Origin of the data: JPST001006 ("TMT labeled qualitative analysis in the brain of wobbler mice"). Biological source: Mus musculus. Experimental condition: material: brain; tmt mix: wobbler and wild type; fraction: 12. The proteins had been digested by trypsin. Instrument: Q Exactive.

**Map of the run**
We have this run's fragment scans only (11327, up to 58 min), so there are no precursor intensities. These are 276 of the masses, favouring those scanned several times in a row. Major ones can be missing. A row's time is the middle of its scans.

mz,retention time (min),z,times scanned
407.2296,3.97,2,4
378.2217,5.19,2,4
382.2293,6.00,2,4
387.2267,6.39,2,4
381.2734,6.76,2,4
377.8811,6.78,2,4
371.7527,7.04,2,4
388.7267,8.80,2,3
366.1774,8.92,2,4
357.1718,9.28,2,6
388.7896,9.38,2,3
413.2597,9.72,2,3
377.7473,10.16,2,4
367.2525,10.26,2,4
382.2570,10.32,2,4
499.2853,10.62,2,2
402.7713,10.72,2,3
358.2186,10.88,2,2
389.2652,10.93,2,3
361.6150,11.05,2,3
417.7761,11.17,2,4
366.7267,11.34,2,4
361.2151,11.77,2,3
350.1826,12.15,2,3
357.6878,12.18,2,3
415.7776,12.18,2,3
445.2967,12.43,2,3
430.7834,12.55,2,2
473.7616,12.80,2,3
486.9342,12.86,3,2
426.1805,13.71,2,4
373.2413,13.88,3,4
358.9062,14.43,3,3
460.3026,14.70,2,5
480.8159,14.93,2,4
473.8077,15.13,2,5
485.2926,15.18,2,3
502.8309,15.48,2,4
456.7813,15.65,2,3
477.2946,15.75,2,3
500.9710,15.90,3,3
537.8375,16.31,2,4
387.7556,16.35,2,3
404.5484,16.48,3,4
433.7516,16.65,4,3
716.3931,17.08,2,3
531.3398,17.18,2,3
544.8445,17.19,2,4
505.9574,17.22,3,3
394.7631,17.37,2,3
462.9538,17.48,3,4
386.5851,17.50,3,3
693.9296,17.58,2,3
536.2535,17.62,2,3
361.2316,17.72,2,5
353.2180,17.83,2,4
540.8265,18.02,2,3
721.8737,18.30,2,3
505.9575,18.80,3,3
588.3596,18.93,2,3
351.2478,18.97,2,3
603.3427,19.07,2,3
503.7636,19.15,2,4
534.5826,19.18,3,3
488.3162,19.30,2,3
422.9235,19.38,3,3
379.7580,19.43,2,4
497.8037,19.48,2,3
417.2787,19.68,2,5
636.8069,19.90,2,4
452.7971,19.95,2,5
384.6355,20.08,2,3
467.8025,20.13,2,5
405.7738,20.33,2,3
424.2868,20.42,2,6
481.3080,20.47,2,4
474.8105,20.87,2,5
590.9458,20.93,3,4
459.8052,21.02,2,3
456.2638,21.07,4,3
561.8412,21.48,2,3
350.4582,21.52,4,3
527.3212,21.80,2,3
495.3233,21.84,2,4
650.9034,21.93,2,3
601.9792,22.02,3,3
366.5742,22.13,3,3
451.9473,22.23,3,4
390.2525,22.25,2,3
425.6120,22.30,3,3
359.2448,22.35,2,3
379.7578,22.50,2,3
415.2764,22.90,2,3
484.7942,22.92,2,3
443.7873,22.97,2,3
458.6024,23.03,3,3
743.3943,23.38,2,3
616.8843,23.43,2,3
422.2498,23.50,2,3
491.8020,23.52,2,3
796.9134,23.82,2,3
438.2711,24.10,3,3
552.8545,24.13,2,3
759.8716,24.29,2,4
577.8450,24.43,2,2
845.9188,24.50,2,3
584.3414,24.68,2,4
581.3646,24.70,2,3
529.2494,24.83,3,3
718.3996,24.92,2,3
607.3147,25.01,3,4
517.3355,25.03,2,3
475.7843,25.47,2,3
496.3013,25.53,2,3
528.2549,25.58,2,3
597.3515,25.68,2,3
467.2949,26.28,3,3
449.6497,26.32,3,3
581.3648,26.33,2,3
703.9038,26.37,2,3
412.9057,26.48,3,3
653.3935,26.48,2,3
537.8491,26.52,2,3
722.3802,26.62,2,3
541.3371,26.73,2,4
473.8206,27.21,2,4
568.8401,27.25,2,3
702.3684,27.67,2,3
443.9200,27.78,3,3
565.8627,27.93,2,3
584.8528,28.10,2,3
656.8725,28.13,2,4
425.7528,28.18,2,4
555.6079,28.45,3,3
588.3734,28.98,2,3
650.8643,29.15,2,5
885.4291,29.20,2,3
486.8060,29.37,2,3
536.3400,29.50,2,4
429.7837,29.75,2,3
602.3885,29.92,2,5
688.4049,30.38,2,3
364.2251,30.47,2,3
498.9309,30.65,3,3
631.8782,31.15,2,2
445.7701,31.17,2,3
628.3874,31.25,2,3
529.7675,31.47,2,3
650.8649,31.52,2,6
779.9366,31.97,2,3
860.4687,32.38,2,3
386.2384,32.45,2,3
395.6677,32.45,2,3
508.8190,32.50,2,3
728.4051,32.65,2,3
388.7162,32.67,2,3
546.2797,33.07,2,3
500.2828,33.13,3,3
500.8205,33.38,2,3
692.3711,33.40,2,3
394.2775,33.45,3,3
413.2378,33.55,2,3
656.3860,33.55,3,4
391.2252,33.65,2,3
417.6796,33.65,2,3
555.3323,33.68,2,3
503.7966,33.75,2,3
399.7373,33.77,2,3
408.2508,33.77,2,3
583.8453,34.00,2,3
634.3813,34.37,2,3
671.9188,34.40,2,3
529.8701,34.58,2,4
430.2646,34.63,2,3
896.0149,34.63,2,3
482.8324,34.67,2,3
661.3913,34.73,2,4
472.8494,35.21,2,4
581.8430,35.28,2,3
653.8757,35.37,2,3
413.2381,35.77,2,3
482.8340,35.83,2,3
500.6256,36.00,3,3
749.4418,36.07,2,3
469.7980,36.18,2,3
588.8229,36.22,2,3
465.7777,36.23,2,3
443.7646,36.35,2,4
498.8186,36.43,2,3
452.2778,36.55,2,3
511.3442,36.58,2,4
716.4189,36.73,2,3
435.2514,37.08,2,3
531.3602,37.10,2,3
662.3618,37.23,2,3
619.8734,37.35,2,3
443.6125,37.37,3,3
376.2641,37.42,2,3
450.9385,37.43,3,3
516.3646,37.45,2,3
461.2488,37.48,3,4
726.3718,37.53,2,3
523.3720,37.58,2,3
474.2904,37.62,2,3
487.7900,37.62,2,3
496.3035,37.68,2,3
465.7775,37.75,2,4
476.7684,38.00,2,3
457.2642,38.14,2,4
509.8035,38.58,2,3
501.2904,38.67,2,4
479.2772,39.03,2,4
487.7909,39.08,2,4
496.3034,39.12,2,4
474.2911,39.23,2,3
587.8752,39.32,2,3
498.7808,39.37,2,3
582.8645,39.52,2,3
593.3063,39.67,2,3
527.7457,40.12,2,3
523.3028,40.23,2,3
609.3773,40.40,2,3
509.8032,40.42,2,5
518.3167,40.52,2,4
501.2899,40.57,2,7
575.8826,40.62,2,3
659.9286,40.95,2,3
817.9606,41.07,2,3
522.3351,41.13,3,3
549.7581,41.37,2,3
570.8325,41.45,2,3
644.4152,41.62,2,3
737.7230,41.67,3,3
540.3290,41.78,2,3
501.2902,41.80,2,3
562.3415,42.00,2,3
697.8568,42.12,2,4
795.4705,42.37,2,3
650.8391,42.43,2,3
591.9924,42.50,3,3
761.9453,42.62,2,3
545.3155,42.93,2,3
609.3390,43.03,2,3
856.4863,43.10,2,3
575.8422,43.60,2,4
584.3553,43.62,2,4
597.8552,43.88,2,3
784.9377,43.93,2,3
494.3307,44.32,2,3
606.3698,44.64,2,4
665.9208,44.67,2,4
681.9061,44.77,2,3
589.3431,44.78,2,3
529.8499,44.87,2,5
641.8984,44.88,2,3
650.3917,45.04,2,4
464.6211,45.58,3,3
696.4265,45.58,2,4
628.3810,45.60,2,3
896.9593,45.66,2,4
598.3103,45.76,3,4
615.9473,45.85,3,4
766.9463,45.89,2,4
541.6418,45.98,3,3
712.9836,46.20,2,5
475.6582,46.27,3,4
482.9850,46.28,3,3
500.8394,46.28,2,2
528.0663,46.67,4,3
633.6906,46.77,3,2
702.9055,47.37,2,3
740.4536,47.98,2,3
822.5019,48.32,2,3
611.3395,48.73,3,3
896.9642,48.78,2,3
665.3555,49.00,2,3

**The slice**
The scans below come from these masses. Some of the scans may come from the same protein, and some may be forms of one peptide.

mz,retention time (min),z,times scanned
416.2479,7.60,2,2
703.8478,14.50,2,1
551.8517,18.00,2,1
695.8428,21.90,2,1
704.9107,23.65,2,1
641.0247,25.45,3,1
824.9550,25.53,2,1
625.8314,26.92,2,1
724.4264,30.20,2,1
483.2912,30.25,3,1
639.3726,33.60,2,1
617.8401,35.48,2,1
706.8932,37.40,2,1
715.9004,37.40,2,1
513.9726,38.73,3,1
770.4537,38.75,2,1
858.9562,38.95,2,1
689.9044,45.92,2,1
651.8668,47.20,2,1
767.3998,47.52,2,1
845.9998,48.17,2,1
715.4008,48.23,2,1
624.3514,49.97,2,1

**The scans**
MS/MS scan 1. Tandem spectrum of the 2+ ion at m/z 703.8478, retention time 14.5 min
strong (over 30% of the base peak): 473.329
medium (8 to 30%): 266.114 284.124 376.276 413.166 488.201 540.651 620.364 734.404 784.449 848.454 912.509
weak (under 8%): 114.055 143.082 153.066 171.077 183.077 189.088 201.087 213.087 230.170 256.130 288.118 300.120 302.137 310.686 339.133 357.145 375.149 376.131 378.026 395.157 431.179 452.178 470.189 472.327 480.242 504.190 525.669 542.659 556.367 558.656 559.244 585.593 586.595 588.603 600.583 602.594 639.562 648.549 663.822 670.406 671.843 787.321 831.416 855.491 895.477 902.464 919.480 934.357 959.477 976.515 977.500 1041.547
Best candidate: (+42.01)-ASTEGANNM(+15.99)PK(+229.16) (confidence 90%)
Explained peaks:
b1	114.055
ST-H2O internal	171.077
b2-H2O	183.077
ST internal	189.088
b2	201.087
tag ion	230.170
b3-H2O	284.124
TEG internal	288.118
b3	302.137
STEG internal	375.149
NNM(+15.99) internal	376.131
y1	376.276
b4-H2O	413.166
b4	431.179
b5-H2O	470.189
y2	473.329
y7-NH3(2+)	480.242
b5	488.201
y3-CH4SO	556.367
b6	559.244
y3	620.364
y4-CH4SO	670.406
prec-CH4SO(2+)	671.843
y4	734.404
y5-CH4SO	784.449
b8	787.321
y5-NH3	831.416
y5	848.454
y6-CH4SO	855.491
y6-NH3	902.464
y7-CH4SO	912.509
y6	919.480
b9	934.357
y7-NH3	959.477
y7	976.515

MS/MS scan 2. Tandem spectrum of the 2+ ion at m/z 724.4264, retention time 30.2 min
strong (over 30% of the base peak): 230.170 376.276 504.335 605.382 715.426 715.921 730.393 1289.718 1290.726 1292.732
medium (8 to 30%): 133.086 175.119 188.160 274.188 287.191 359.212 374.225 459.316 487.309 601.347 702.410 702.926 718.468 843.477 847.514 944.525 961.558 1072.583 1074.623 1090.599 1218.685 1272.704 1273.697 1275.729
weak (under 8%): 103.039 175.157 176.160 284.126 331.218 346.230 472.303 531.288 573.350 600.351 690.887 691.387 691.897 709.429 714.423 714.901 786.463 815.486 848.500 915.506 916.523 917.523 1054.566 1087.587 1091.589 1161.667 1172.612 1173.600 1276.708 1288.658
Best candidate: (+229.16)-GSINELTQK(+229.16) (confidence 99%)
Explained peaks:
tag ion	230.170
b1	287.191
a2	346.230
b2	374.225
y1	376.276
a3	459.316
b3	487.309
y2	504.335
b4	601.347
y3	605.382
prec-H2O(2+)	715.426
prec-NH3(2+)	715.921
y4	718.468
b5	730.393
a6	815.486
b6	843.477
y5	847.514
b7	944.525
y6	961.558
b8-H2O	1054.566
b8	1072.583
y8	1161.667

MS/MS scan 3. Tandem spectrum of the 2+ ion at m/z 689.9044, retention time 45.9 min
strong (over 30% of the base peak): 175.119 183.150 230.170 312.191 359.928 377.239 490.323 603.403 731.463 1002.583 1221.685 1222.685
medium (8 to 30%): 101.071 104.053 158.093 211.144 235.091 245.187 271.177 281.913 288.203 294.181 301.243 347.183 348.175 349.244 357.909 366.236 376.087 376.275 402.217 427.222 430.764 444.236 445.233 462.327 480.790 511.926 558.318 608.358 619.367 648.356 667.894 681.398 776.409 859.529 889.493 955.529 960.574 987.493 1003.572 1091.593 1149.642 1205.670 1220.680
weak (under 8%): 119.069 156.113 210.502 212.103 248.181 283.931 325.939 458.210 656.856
Best candidate: (+229.16)-FLLQQTMLR (confidence 99%)
Explained peaks:
Imm-Q	101.071
Imm-M	104.053
y1-NH3	158.093
y1	175.119
tag ion	230.170
y2-NH3	271.177
y2	288.203
a1	349.244
b1	377.239
y3-NH3	402.217
a2	462.327
b2	490.323
b3	603.403
y5	648.356
prec-NH3(2+)	681.398
b4	731.463
y6	776.409
b5	859.529
y7	889.493
b6	960.574
y8	1002.583

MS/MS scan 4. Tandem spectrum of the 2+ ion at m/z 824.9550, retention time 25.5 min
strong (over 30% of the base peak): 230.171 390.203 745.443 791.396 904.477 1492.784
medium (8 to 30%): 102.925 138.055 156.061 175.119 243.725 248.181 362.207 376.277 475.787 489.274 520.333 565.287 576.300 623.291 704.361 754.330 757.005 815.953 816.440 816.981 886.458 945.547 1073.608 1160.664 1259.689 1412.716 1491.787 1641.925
Best candidate: (+229.16)-C(+57.02)VSGASLPQGSK(+229.16) (confidence 99%)
Explained peaks:
tag ion	230.171
a1	362.207
y1	376.277
b1	390.203
b2	489.274
y3	520.333
b3	576.300
b5	704.361
y5	745.443
b6	791.396
prec-H2O(2+)	815.953
prec-NH3(2+)	816.440
b7-H2O	886.458
b7	904.477
y7	945.547
y9	1073.608
y10	1160.664

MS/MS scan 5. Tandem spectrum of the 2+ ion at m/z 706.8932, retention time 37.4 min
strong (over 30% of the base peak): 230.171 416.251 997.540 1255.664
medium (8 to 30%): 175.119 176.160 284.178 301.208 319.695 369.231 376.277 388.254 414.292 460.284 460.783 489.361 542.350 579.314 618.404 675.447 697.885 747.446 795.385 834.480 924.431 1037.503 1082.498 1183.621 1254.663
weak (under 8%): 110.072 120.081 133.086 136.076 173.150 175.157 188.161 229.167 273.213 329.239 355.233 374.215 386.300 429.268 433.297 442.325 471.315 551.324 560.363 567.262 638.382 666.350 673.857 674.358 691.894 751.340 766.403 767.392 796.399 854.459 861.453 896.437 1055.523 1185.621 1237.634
Best candidate: (+229.16)-WYSEELK(+229.16) (confidence 99%)
Explained peaks:
Imm-Y	136.076
tag ion	230.171
y1	376.277
a1	388.254
b1	416.251
y2	489.361
a2	551.324
b2	579.314
y3	618.404
b3	666.350
prec-H2O(2+)	697.885
y4	747.446
a4	767.392
b4	795.385
y5	834.480
a5	896.437
b5	924.431
y6	997.540

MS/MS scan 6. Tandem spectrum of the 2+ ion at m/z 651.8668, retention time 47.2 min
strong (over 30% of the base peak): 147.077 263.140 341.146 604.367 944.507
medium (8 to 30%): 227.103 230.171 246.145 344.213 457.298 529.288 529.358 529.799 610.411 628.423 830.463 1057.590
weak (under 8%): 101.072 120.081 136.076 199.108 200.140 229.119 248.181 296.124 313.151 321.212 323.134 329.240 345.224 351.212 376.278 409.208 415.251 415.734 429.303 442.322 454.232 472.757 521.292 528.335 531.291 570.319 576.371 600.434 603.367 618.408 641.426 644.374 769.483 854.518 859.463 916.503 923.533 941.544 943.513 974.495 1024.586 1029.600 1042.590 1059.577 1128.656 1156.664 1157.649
Best candidate: (+229.16)-NLFPENLVQ (confidence 99%)
Explained peaks:
Imm-Q	101.072
Imm-F	120.081
y1	147.077
PE-CO internal	199.108
PE internal	227.103
y2-NH3	229.119
tag ion	230.171
y2	246.145
PEN-H2O internal	323.134
PEN internal	341.146
b1	344.213
a2	429.303
PENL internal	454.232
b2	457.298
a3	576.371
b3	604.367
b5	830.463
b6	944.507
a7	1029.600
b7	1057.590
b8	1156.664

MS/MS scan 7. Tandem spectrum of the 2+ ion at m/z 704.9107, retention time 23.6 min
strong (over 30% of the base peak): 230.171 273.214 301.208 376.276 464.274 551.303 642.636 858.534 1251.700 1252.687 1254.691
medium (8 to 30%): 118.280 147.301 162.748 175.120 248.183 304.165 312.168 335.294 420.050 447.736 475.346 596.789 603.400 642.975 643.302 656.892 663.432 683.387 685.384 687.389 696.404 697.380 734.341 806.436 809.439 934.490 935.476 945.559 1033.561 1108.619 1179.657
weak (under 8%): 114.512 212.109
Best candidate: (+229.16)-AYSPSAQVK(+229.16) (confidence 99%)
Explained peaks:
tag ion	230.171
a1	273.214
b1	301.208
y1	376.276
b2	464.274
y2	475.346
b3	551.303
y3	603.400
prec-NH3(2+)	696.404
b6	806.436
y6	858.534
b7	934.490
y7	945.559
b8	1033.561
y8	1108.619

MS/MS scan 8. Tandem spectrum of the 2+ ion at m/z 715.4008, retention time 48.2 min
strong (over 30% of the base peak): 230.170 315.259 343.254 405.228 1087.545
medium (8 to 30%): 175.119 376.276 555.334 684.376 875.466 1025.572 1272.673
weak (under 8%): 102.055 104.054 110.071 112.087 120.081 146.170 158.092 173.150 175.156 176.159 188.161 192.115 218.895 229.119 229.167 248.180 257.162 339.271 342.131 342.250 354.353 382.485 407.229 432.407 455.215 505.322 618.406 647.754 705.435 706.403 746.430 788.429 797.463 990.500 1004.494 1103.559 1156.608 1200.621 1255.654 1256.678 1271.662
Best candidate: (+229.16)-IPDEIIDMVR (confidence 99%)
Explained peaks:
Imm-E	102.055
Imm-M	104.054
Imm-R-NH3	112.087
y1-NH3	158.092
y1	175.119
ID internal	229.119
tag ion	230.170
y2-NH3	257.162
a1	315.259
PDE internal	342.131
b1	343.254
y3	405.228
PDEI internal	455.215
b3	555.334
b4	684.376
y6	746.430
b5	797.463
y7	875.466
y8	990.500
b7	1025.572
y9	1087.545
b8	1156.608

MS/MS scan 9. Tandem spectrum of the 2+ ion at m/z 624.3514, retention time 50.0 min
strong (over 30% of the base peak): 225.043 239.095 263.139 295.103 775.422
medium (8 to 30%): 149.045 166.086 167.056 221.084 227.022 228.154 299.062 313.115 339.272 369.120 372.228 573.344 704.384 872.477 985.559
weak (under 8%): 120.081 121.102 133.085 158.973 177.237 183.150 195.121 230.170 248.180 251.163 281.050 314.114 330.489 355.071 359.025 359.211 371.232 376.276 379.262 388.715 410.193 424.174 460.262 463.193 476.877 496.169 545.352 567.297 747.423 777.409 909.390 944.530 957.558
Best candidate: (+229.16)-ETLMAPIPF (confidence 99%)
Explained peaks:
Imm-F	120.081
y1	166.086
tag ion	230.170
y2	263.139
b1	359.211
b2	460.262
a3	545.352
b3	573.344
b4	704.384
a5	747.423
b5	775.422
b6	872.477
a7	957.558
b7	985.559

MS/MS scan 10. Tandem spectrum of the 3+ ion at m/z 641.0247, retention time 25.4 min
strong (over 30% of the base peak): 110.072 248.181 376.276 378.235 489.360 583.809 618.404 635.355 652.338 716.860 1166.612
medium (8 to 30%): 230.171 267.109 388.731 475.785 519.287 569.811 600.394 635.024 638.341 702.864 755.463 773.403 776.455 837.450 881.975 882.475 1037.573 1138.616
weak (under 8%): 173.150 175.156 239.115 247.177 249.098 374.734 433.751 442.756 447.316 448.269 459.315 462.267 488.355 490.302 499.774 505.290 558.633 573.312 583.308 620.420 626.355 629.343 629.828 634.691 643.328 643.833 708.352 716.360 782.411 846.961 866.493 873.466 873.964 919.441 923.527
Best candidate: no reliable match

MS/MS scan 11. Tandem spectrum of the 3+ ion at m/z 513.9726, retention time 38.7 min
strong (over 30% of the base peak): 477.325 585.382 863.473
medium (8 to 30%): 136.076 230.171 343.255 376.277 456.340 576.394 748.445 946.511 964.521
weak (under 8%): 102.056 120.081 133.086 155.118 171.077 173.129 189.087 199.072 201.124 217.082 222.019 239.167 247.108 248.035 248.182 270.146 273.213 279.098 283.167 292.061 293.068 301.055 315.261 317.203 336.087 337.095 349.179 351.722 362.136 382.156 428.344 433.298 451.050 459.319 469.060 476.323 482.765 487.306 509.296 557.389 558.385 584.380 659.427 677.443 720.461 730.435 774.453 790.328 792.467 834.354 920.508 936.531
Best candidate: (+229.16)-LLEYDTVTK(+229.16) (confidence 99%)
Explained peaks:
Imm-E	102.056
Imm-Y	136.076
TV-CO internal	173.129
DT-CO internal	189.087
DT-H2O internal	199.072
TV internal	201.124
DT internal	217.082
tag ion	230.171
y2(2+)	239.167
YD internal	279.098
a1	315.261
b1	343.255
y1	376.277
a2	428.344
b2	456.340
y2-H2O	459.319
y2	477.325
a3	557.389
y3-H2O	558.385
y3	576.394
b3	585.382
y4-H2O	659.427
y4	677.443
b4-H2O	730.435
b4	748.445
y5-H2O	774.453
y5	792.467
b5	863.473
a6	936.531
b6-H2O	946.511
b6	964.521

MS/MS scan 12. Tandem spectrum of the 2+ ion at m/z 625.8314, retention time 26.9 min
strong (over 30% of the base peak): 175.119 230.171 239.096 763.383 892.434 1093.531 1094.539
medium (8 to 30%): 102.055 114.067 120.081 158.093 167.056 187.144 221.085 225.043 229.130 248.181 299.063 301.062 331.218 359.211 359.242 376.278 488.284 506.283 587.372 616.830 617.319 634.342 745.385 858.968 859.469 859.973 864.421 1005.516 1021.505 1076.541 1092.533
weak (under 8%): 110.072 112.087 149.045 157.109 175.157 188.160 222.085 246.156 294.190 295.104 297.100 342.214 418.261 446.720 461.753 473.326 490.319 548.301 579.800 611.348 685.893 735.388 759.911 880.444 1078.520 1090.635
Best candidate: (+229.16)-EFQEEIAR (confidence 99%)
Explained peaks:
Imm-E	102.055
Imm-R-NH3	112.087
Imm-F	120.081
y1-H2O	157.109
y1-NH3	158.093
y1	175.119
y2-NH3	229.130
tag ion	230.171
y2	246.156
a1	331.218
y3-NH3	342.214
b1	359.211
y3	359.242
y4	488.284
b2	506.283
prec-H2O(2+)	616.830
b3	634.342
a4	735.388
y6	745.385
b4	763.383
b5	892.434
b6	1005.516
b7	1076.541

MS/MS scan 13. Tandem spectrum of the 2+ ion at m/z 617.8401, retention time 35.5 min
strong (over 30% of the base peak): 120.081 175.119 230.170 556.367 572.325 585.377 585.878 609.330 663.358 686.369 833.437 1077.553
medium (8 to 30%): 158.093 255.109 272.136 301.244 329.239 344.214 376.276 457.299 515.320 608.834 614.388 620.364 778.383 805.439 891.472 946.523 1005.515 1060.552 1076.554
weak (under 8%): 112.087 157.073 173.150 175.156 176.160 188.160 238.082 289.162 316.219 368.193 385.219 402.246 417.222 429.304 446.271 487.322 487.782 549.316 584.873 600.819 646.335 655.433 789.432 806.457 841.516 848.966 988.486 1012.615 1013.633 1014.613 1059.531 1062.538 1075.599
Best candidate: (+229.16)-NIDNFLNR (confidence 99%)
Explained peaks:
Imm-R-NH3	112.087
Imm-F	120.081
y1-NH3	158.093
y1	175.119
tag ion	230.170
y2-NH3	272.136
y2	289.162
a1	316.219
b1	344.214
y3-NH3	385.219
y3	402.246
a2	429.304
b2	457.299
y4	549.316
b3	572.325
prec-H2O(2+)	608.834
prec-NH3(2+)	609.330
y5-NH3	646.335
y5	663.358
b4	686.369
y6	778.383
a5	805.439
b5	833.437
y7	891.472
b6	946.523

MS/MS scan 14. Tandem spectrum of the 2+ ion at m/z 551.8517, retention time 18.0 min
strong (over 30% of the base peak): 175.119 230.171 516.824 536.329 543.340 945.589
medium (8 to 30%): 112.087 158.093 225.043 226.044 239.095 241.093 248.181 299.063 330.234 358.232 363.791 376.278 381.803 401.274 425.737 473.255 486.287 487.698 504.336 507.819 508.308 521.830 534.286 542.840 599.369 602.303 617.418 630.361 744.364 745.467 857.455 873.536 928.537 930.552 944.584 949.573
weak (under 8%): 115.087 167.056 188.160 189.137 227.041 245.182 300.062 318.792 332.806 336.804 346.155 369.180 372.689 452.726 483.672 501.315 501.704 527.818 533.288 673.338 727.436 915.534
Best candidate: (+229.16)-QGALGAK(+229.16) (confidence 70%) / something unlisted (confidence 30%)
Explained peaks:
tag ion	230.171
a1	330.234
b1	358.232
y1	376.278
b3	486.287
y3	504.336
prec-H2O(2+)	542.840
prec-NH3(2+)	543.340
b4	599.369
y4	617.418
b6	727.436
y6	745.467

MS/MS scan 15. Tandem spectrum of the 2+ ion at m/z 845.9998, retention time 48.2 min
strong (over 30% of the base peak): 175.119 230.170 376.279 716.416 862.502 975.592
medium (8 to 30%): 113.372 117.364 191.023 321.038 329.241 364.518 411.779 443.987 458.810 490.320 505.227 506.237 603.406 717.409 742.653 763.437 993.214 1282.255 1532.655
Best candidate: (+229.16)-LFLC(+57.02)VLPQDK(+229.16) (confidence 99%)
Explained peaks:
tag ion	230.170
y1	376.279
b2	490.320
b3	603.406
y4	716.416
b4	763.437
b5	862.502
b6	975.592

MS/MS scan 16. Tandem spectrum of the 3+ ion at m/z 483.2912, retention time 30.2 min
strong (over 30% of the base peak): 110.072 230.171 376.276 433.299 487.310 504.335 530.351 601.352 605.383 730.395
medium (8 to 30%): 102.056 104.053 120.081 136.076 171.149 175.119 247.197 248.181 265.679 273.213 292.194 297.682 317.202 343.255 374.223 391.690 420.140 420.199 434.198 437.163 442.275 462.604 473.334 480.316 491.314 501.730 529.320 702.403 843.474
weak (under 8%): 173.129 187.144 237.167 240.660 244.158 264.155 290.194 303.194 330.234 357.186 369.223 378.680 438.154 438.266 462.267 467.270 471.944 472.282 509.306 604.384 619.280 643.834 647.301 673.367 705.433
Same neutral mass as scan 2, in a different charge state and at about the same time. Shared peaks include that scan's b2, b3, b4, b5, b6, y1, y2 and y3.
Best candidate: (+229.16)-GSINELTQK(+229.16) (confidence 98%)
Explained peaks:
Imm-E	102.056
tag ion	230.171
y2-NH3(2+)	244.158
y3(2+)	303.194
b2	374.223
y1	376.276
b3	487.310
y2	504.335
b4	601.352
y3	605.383
a5	702.403
b5	730.395
b6	843.474

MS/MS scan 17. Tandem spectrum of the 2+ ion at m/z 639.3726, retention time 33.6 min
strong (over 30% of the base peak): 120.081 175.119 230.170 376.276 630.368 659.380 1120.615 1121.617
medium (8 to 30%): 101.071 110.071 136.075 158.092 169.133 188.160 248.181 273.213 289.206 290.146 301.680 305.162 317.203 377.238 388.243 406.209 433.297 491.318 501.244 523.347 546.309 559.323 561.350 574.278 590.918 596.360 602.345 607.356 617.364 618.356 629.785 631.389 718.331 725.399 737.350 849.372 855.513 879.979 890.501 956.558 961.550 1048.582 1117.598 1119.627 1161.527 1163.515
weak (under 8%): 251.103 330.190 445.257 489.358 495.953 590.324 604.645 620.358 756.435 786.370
Best candidate: (+229.16)-SAGTLPVTFR (confidence 99%)
Explained peaks:
Imm-F	120.081
y1-NH3	158.092
y1	175.119
tag ion	230.170
a1	289.206
y2-NH3	305.162
b1	317.203
b2	388.243
y3-NH3	406.209
b3	445.257
b4	546.309
prec-H2O(2+)	630.368
b5	659.380
b6	756.435
b7	855.513
y8	890.501
b8	956.558
y9	961.550

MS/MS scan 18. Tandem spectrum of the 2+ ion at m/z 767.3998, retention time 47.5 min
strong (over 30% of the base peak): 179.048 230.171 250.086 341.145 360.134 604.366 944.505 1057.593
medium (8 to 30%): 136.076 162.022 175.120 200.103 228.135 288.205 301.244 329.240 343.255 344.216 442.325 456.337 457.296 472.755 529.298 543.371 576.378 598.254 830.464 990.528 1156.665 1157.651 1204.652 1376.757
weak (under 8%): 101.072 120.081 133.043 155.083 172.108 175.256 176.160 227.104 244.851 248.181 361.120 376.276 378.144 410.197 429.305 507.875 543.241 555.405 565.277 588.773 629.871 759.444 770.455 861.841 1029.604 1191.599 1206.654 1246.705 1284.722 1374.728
Relative to scan 6, this peptide measures about 231.07 Da heavier. The peaks in common include that scan's b1, b2, b3, b5, b6, b7 and b8. Moved by the same mass: scan 6's y1 to 378.144 (y3 here).
Best candidate: (+229.16)-NLFPENLVQAC(+57.02) (confidence 99%)
Explained peaks:
Imm-Q	101.072
Imm-F	120.081
Imm-C(cam)	133.043
QA-CO internal	172.108
y1	179.048
QA internal	200.103
PE internal	227.104
NL internal	228.135
tag ion	230.171
y2	250.086
PEN internal	341.145
b1	344.216
y3-H2O	360.134
y3-NH3	361.120
y3	378.144
a2	429.305
b2	457.296
a3	576.378
b3	604.366
b5	830.464
b6	944.505
b7	1057.593
b8	1156.665
b9	1284.722

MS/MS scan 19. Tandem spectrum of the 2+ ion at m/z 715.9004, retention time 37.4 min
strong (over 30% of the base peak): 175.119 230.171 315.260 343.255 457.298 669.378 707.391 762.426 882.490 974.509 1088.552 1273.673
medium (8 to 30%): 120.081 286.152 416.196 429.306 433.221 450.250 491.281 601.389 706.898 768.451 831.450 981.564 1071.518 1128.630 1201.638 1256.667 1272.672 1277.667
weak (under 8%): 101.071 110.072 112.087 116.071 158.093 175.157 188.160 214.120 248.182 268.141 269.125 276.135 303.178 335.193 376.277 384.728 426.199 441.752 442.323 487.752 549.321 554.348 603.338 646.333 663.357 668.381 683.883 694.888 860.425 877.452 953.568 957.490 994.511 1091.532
Best candidate: (+229.16)-LNPDVNVFQR (confidence 99%)
Explained peaks:
Imm-Q	101.071
Imm-R-NH3	112.087
Imm-F	120.081
y1-NH3	158.093
y1	175.119
VN internal	214.120
tag ion	230.171
FQ internal	276.135
y2-NH3	286.152
y2	303.178
a1	315.260
b1	343.255
NPDV internal	426.199
a2	429.306
y3-NH3	433.221
y3	450.250
b2	457.298
y8(2+)	487.752
y4	549.321
b3	554.348
y5-NH3	646.333
y5	663.357
b4	669.378
prec-H2O(2+)	706.898
prec-NH3(2+)	707.391
y6	762.426
b5	768.451
y7-NH3	860.425
y7	877.452
b6	882.490
a7	953.568
y8-NH3	957.490
y8	974.509
b7	981.564
y9-NH3	1071.518
y9	1088.552
b8	1128.630

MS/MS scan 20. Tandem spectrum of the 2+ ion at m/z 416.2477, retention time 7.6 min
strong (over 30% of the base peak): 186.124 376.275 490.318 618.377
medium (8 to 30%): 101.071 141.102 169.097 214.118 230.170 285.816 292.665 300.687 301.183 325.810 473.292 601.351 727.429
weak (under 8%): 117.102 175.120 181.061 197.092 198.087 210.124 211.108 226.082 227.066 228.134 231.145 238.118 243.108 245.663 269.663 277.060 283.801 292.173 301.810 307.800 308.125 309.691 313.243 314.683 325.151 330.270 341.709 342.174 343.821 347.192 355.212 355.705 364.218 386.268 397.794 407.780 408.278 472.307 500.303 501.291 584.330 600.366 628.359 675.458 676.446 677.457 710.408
Best candidate: unknown

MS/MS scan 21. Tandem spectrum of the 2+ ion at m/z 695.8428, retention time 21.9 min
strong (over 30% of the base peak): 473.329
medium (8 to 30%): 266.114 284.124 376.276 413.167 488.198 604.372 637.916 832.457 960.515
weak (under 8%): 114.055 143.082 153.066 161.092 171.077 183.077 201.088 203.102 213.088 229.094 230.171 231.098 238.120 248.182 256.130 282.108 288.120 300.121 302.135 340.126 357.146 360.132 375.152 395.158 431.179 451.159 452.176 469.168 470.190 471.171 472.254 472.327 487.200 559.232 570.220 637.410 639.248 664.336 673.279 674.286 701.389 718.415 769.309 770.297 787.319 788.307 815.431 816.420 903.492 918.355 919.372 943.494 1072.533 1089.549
Against scan 1, the neutral mass is about 16.01 Da lighter. Shared peaks include scan 1's b2, b3, b4, b5, b6, b8, y1 and y2. Shifted by that mass: that scan's b9 to 918.355, y5 to 832.457, y7 to 960.515.
Best candidate: (+42.01)-ASTEGANNMPK(+229.16) (confidence 99%)
Explained peaks:
b1	114.055
b2-H2O	183.077
b2	201.088
TE-CO internal	203.102
TE-H2O internal	213.088
NN internal	229.094
tag ion	230.171
TE internal	231.098
b3-H2O	284.124
TEG internal	288.120
b3	302.135
NNM internal	360.132
STEG internal	375.152
y1	376.276
b4-H2O	413.167
b4	431.179
b5-H2O	470.190
y7-NH3(2+)	472.254
y2	473.329
b5	488.198
b6	559.232
y3	604.372
b7	673.279
y4-NH3	701.389
y4	718.415
b8-H2O	769.309
b8-NH3	770.297
b8	787.319
y5-NH3	815.431
y5	832.457
y6	903.492
b9	918.355
y7-NH3	943.494
y7	960.515
y8-NH3	1072.533
y8	1089.549

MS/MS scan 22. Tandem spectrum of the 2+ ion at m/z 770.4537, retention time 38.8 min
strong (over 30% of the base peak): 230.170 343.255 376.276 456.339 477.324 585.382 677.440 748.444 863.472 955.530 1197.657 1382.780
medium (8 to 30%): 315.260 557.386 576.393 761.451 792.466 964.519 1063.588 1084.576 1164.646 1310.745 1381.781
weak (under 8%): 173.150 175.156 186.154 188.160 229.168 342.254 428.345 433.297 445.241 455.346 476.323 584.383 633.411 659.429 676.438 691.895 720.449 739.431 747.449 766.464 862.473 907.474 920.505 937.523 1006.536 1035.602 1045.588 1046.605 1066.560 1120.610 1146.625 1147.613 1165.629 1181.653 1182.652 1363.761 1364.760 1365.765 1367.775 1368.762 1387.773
The same neutral mass as scan 11, in a different charge state and at about the same time. Shared peaks include scan 11's b4, b5, b6, y1, y2, y3, y4 and y5.
Best candidate: (+229.16)-LLEYDTVTK(+229.16) (confidence 99%)
Explained peaks:
tag ion	230.170
a1	315.260
b1	343.255
y1	376.276
a2	428.345
b2	456.339
y2	477.324
a3	557.386
y3	576.393
b3	585.382
y4-H2O	659.429
y4	677.440
a4	720.449
b4	748.444
prec-H2O(2+)	761.451
y5	792.466
b5	863.472
y6-H2O	937.523
y6	955.530
b6	964.519
b7	1063.588
y7-H2O	1066.560
y7	1084.576
b8-H2O	1146.625
b8	1164.646
y8	1197.657

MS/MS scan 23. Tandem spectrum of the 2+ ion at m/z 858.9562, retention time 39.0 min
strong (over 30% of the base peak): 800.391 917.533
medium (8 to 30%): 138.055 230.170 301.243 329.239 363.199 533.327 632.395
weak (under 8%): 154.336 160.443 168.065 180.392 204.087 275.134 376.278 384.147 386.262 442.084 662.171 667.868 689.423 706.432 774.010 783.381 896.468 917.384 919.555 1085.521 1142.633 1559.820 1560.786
Best candidate: (+229.16)-VGFVGLDPGAPDSTR (confidence 99%)
Explained peaks:
tag ion	230.170
a1	301.243
b1	329.239
y3	363.199
b2	386.262
b3	533.327
b4	632.395
b5	689.423
y8	800.391
b7	917.533
y11	1085.521
b10	1142.633

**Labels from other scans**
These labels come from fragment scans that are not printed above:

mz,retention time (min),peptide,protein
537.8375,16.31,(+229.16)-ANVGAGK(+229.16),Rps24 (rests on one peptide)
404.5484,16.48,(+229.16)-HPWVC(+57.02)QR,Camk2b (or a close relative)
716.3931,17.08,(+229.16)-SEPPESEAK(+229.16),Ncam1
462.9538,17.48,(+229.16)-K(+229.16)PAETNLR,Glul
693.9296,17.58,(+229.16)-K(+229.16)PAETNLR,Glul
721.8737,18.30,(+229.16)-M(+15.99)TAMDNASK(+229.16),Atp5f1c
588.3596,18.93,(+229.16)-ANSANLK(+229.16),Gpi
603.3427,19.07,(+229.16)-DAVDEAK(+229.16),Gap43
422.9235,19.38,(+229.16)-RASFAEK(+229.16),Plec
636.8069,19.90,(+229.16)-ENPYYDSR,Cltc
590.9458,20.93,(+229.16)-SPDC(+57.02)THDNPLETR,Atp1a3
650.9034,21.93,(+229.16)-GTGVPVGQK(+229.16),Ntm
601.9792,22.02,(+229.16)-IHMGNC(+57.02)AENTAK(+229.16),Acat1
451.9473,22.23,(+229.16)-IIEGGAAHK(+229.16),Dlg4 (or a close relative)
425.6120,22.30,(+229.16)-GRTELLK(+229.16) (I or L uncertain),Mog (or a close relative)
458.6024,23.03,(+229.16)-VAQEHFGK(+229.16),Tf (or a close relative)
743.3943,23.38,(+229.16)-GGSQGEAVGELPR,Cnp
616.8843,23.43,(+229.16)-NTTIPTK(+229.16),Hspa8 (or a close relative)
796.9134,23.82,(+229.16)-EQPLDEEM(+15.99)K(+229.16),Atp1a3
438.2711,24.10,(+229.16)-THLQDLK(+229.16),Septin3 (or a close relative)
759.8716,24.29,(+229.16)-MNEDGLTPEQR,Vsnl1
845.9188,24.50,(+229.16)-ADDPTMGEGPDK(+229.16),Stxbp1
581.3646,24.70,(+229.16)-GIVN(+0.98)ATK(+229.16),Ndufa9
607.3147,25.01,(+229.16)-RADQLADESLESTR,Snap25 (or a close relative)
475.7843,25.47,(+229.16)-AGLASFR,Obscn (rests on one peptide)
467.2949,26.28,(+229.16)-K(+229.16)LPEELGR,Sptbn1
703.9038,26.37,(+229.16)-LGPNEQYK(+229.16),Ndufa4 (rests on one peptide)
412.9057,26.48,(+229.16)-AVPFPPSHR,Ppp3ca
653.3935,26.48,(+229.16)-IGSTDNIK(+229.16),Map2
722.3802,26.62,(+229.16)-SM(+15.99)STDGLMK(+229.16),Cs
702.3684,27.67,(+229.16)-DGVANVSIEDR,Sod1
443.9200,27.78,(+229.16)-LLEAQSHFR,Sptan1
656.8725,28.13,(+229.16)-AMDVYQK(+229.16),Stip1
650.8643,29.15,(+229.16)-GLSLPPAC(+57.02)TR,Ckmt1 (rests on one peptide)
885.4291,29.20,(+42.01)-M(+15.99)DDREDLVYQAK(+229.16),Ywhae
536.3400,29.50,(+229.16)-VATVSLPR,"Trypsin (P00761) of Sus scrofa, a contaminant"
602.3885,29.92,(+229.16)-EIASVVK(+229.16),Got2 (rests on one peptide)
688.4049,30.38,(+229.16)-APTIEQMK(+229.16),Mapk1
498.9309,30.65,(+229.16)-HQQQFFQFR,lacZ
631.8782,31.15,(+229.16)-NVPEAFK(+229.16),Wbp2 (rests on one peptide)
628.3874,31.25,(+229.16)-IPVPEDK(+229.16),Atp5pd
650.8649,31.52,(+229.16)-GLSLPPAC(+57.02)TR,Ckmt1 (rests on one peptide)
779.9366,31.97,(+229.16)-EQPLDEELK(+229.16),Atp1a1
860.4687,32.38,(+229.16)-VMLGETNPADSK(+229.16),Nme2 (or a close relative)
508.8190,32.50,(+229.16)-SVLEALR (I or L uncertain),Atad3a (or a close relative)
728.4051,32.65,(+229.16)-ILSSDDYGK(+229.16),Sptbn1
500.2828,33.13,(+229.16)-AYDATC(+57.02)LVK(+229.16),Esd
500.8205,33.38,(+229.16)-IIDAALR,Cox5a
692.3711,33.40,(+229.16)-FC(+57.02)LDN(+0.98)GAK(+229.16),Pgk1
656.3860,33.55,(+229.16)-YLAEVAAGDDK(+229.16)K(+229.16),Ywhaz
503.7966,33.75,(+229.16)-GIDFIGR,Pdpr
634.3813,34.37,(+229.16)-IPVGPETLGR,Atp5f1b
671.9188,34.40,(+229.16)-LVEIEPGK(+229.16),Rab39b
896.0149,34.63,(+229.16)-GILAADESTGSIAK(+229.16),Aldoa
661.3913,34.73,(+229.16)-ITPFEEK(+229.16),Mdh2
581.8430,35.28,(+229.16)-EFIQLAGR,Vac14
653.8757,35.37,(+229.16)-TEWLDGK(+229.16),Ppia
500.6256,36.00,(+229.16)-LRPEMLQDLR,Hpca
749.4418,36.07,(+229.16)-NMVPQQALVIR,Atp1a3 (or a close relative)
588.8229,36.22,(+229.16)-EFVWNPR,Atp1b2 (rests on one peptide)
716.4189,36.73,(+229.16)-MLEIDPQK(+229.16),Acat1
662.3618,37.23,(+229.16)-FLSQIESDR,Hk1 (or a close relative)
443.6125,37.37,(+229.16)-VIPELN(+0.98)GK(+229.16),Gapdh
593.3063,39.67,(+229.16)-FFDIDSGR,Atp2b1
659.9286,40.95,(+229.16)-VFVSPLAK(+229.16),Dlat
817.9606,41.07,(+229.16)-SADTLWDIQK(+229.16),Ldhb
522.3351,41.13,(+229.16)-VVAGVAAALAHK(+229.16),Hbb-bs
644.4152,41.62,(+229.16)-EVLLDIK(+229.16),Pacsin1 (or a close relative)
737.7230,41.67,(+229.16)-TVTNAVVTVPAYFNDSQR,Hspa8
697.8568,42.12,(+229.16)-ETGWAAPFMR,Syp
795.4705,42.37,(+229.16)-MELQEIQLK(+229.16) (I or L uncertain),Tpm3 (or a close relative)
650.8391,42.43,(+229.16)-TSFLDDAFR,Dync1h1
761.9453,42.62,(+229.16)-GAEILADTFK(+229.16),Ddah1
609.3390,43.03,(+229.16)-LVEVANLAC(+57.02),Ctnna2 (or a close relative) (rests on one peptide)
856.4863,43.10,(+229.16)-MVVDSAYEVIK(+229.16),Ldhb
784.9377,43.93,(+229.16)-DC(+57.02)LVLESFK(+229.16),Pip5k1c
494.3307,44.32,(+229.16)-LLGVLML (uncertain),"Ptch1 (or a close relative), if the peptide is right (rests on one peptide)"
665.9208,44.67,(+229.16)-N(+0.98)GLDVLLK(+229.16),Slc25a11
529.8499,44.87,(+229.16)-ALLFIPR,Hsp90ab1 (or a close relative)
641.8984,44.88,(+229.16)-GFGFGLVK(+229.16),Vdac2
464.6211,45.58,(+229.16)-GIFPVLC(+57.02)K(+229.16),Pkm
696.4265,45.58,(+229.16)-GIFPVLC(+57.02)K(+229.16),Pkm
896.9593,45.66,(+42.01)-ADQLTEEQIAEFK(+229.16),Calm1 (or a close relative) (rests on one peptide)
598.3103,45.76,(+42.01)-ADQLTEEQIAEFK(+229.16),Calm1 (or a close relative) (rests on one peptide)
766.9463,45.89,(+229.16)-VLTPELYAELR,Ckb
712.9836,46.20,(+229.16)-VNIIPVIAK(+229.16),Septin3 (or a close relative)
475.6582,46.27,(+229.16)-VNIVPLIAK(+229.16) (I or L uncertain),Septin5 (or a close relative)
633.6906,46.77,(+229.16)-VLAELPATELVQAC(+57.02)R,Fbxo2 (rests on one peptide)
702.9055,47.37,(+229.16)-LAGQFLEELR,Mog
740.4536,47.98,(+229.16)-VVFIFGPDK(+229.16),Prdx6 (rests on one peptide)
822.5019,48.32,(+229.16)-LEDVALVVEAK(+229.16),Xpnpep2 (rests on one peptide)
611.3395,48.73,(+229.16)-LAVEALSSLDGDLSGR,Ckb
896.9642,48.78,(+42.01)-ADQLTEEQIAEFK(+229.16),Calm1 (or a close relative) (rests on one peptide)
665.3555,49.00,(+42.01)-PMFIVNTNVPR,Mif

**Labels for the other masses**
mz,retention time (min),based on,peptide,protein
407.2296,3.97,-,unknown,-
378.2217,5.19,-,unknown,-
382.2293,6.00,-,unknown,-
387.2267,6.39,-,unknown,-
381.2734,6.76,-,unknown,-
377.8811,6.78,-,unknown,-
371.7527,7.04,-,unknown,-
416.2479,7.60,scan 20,unknown,-
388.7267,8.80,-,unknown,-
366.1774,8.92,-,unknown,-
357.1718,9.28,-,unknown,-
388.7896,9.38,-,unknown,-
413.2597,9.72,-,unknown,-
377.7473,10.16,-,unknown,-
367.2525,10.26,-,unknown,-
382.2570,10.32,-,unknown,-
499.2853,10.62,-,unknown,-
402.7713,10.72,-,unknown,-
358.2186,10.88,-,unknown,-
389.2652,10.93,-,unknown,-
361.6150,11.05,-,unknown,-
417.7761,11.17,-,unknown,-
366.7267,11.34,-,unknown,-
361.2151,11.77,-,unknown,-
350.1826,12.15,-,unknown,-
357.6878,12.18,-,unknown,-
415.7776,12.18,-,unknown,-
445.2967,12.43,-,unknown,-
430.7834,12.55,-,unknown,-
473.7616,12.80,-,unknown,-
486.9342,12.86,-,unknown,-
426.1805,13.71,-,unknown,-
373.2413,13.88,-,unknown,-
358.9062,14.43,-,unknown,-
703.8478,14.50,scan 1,(+42.01)-ASTEGANNM(+15.99)PK(+229.16),Slc1a2
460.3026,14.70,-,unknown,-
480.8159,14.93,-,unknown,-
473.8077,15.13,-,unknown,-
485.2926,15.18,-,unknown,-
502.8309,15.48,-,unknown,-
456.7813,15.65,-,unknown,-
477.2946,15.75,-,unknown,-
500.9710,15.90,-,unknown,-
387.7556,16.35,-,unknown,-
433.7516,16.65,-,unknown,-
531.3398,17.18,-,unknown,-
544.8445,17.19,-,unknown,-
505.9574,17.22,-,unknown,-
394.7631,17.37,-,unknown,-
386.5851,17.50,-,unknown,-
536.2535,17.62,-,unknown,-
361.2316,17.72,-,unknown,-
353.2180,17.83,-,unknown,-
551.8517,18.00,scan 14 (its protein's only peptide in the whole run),(+229.16)-QGALGAK(+229.16) (uncertain),"Pros1, if the peptide is right (rests on one peptide)"
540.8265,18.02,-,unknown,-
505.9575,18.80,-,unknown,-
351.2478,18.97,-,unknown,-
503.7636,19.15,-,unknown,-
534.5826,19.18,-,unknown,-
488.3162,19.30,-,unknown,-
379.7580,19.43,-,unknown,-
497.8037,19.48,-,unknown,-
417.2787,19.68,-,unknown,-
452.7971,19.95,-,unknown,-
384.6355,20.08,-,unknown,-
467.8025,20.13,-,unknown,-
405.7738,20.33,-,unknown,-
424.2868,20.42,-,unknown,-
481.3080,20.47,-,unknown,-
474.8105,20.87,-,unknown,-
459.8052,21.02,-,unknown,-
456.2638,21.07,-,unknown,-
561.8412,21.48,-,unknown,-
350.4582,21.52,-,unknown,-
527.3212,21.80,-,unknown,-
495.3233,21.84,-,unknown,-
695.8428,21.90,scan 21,(+42.01)-ASTEGANNMPK(+229.16),Slc1a2
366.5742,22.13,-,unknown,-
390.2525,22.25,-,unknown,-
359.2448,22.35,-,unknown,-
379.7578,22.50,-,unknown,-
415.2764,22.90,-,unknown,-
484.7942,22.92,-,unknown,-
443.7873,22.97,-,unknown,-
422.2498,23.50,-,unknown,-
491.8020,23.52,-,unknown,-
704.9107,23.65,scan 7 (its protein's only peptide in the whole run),(+229.16)-AYSPSAQVK(+229.16),Rin1 (rests on one peptide)
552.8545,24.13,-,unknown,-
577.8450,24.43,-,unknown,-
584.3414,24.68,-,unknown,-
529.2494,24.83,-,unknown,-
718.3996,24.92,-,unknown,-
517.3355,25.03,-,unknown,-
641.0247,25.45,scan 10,unknown,-
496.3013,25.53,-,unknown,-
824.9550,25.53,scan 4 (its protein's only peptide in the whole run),(+229.16)-C(+57.02)VSGASLPQGSK(+229.16),Mark4 (rests on one peptide)
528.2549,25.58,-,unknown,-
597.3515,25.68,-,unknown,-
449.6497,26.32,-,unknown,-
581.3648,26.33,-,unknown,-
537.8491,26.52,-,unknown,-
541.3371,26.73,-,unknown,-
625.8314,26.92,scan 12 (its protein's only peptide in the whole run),(+229.16)-EFQEEIAR,Kif3b (or a close relative) (rests on one peptide)
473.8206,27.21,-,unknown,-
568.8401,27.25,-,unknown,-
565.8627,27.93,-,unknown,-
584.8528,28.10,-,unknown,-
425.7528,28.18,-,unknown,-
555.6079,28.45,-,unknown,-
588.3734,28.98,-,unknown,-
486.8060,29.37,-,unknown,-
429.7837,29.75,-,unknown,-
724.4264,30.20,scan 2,(+229.16)-GSINELTQK(+229.16),Eea1
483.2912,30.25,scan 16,(+229.16)-GSINELTQK(+229.16),Eea1
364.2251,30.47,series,"probably an ethoxylated polymer, in a series 44.026 Da apart in neutral mass",-
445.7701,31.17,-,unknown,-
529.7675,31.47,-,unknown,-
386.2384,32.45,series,"probably an ethoxylated polymer, in a series 44.026 Da apart in neutral mass",-
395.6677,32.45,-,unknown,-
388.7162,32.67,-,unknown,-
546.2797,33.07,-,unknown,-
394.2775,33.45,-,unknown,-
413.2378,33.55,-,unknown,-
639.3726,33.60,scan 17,(+229.16)-SAGTLPVTFR,Slc1a2
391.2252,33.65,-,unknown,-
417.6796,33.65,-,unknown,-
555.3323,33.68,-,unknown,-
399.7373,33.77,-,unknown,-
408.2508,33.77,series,"probably an ethoxylated polymer, in a series 44.026 Da apart in neutral mass",-
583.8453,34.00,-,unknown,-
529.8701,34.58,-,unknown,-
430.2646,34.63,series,"probably an ethoxylated polymer, in a series 44.026 Da apart in neutral mass",-
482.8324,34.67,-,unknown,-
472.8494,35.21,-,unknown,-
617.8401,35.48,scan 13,(+229.16)-NIDNFLNR,Rock2
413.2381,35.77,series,"probably an ethoxylated polymer, in a series 44.026 Da apart in neutral mass",-
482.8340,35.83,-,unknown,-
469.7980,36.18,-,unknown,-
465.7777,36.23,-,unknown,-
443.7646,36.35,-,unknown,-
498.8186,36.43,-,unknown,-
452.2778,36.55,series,"probably an ethoxylated polymer, in a series 44.026 Da apart in neutral mass",-
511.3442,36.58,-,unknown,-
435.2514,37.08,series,"probably an ethoxylated polymer, in a series 44.026 Da apart in neutral mass",-
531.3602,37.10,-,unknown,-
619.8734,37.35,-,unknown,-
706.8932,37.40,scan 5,(+229.16)-WYSEELK(+229.16),Eea1
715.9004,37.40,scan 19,(+229.16)-LNPDVNVFQR,Atp6v0a1
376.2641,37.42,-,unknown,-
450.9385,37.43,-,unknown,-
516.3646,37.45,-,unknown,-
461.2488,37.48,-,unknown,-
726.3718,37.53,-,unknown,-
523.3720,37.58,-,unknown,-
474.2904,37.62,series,"probably an ethoxylated polymer, in a series 44.026 Da apart in neutral mass",-
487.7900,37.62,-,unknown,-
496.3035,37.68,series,"probably an ethoxylated polymer, in a series 44.026 Da apart in neutral mass",-
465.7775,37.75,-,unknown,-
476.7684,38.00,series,"probably an ethoxylated polymer, in a series 44.026 Da apart in neutral mass",-
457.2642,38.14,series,"probably an ethoxylated polymer, in a series 44.026 Da apart in neutral mass",-
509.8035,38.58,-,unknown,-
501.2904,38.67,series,"probably an ethoxylated polymer, in a series 44.026 Da apart in neutral mass",-
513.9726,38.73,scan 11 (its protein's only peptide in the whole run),(+229.16)-LLEYDTVTK(+229.16),Apmap (rests on one peptide)
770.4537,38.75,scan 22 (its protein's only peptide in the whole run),(+229.16)-LLEYDTVTK(+229.16),Apmap (rests on one peptide)
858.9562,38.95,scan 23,(+229.16)-VGFVGLDPGAPDSTR,Kcnq2
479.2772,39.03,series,"probably an ethoxylated polymer, in a series 44.026 Da apart in neutral mass",-
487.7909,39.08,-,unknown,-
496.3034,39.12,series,"probably an ethoxylated polymer, in a series 44.026 Da apart in neutral mass",-
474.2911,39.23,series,"probably an ethoxylated polymer, in a series 44.026 Da apart in neutral mass",-
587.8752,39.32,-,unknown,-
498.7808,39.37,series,"probably an ethoxylated polymer, in a series 44.026 Da apart in neutral mass",-
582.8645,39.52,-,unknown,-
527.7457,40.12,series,"probably an ethoxylated polymer, in a series 44.026 Da apart in neutral mass",-
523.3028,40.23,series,"probably an ethoxylated polymer, in a series 44.026 Da apart in neutral mass",-
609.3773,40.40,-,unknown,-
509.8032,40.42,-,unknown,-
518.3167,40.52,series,"probably an ethoxylated polymer, in a series 44.026 Da apart in neutral mass",-
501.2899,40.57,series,"probably an ethoxylated polymer, in a series 44.026 Da apart in neutral mass",-
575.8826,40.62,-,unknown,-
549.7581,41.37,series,"probably an ethoxylated polymer, in a series 44.026 Da apart in neutral mass",-
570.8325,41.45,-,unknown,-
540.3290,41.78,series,"probably an ethoxylated polymer, in a series 44.026 Da apart in neutral mass",-
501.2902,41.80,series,"probably an ethoxylated polymer, in a series 44.026 Da apart in neutral mass",-
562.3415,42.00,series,"probably an ethoxylated polymer, in a series 44.026 Da apart in neutral mass",-
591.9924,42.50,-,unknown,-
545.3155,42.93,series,"probably an ethoxylated polymer, in a series 44.026 Da apart in neutral mass",-
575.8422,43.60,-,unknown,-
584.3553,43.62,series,"probably an ethoxylated polymer, in a series 44.026 Da apart in neutral mass",-
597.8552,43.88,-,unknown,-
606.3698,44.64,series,"probably an ethoxylated polymer, in a series 44.026 Da apart in neutral mass",-
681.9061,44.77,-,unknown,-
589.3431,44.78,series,"probably an ethoxylated polymer, in a series 44.026 Da apart in neutral mass",-
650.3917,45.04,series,"probably an ethoxylated polymer, in a series 44.026 Da apart in neutral mass",-
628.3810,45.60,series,"probably an ethoxylated polymer, in a series 44.026 Da apart in neutral mass",-
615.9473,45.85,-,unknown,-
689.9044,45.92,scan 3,(+229.16)-FLLQQTMLR,Glo1
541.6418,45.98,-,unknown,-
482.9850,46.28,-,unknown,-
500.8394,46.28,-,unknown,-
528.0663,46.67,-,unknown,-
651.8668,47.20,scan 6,(+229.16)-NLFPENLVQ,Slc1a2
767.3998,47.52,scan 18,(+229.16)-NLFPENLVQAC(+57.02),Slc1a2
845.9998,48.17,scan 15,(+229.16)-LFLC(+57.02)VLPQDK(+229.16),Tbc1d5
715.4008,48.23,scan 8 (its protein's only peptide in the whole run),(+229.16)-IPDEIIDMVR,Lsm4 (rests on one peptide)
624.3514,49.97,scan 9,(+229.16)-ETLMAPIPF,Tbc1d5

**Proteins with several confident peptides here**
- Scans 1, 6, 17, 18 and 21: 4 peptides of Excitatory amino acid transporter 2 (Slc1a2, P43006). These scans cover residues 2-12, 174-184 and 363-372 of its 572 residues.
- Scans 2, 5 and 16: 2 peptides of Early endosome antigen 1 (Eea1, Q8BL66). These scans cover residues 104-110 and 295-303 of its 1411 residues.
- Scans 9 and 15: 2 peptides of TBC1 domain family member 5 (Tbc1d5, Q80XQ2). These scans cover residues 93-102 and 277-285 of its 815 residues.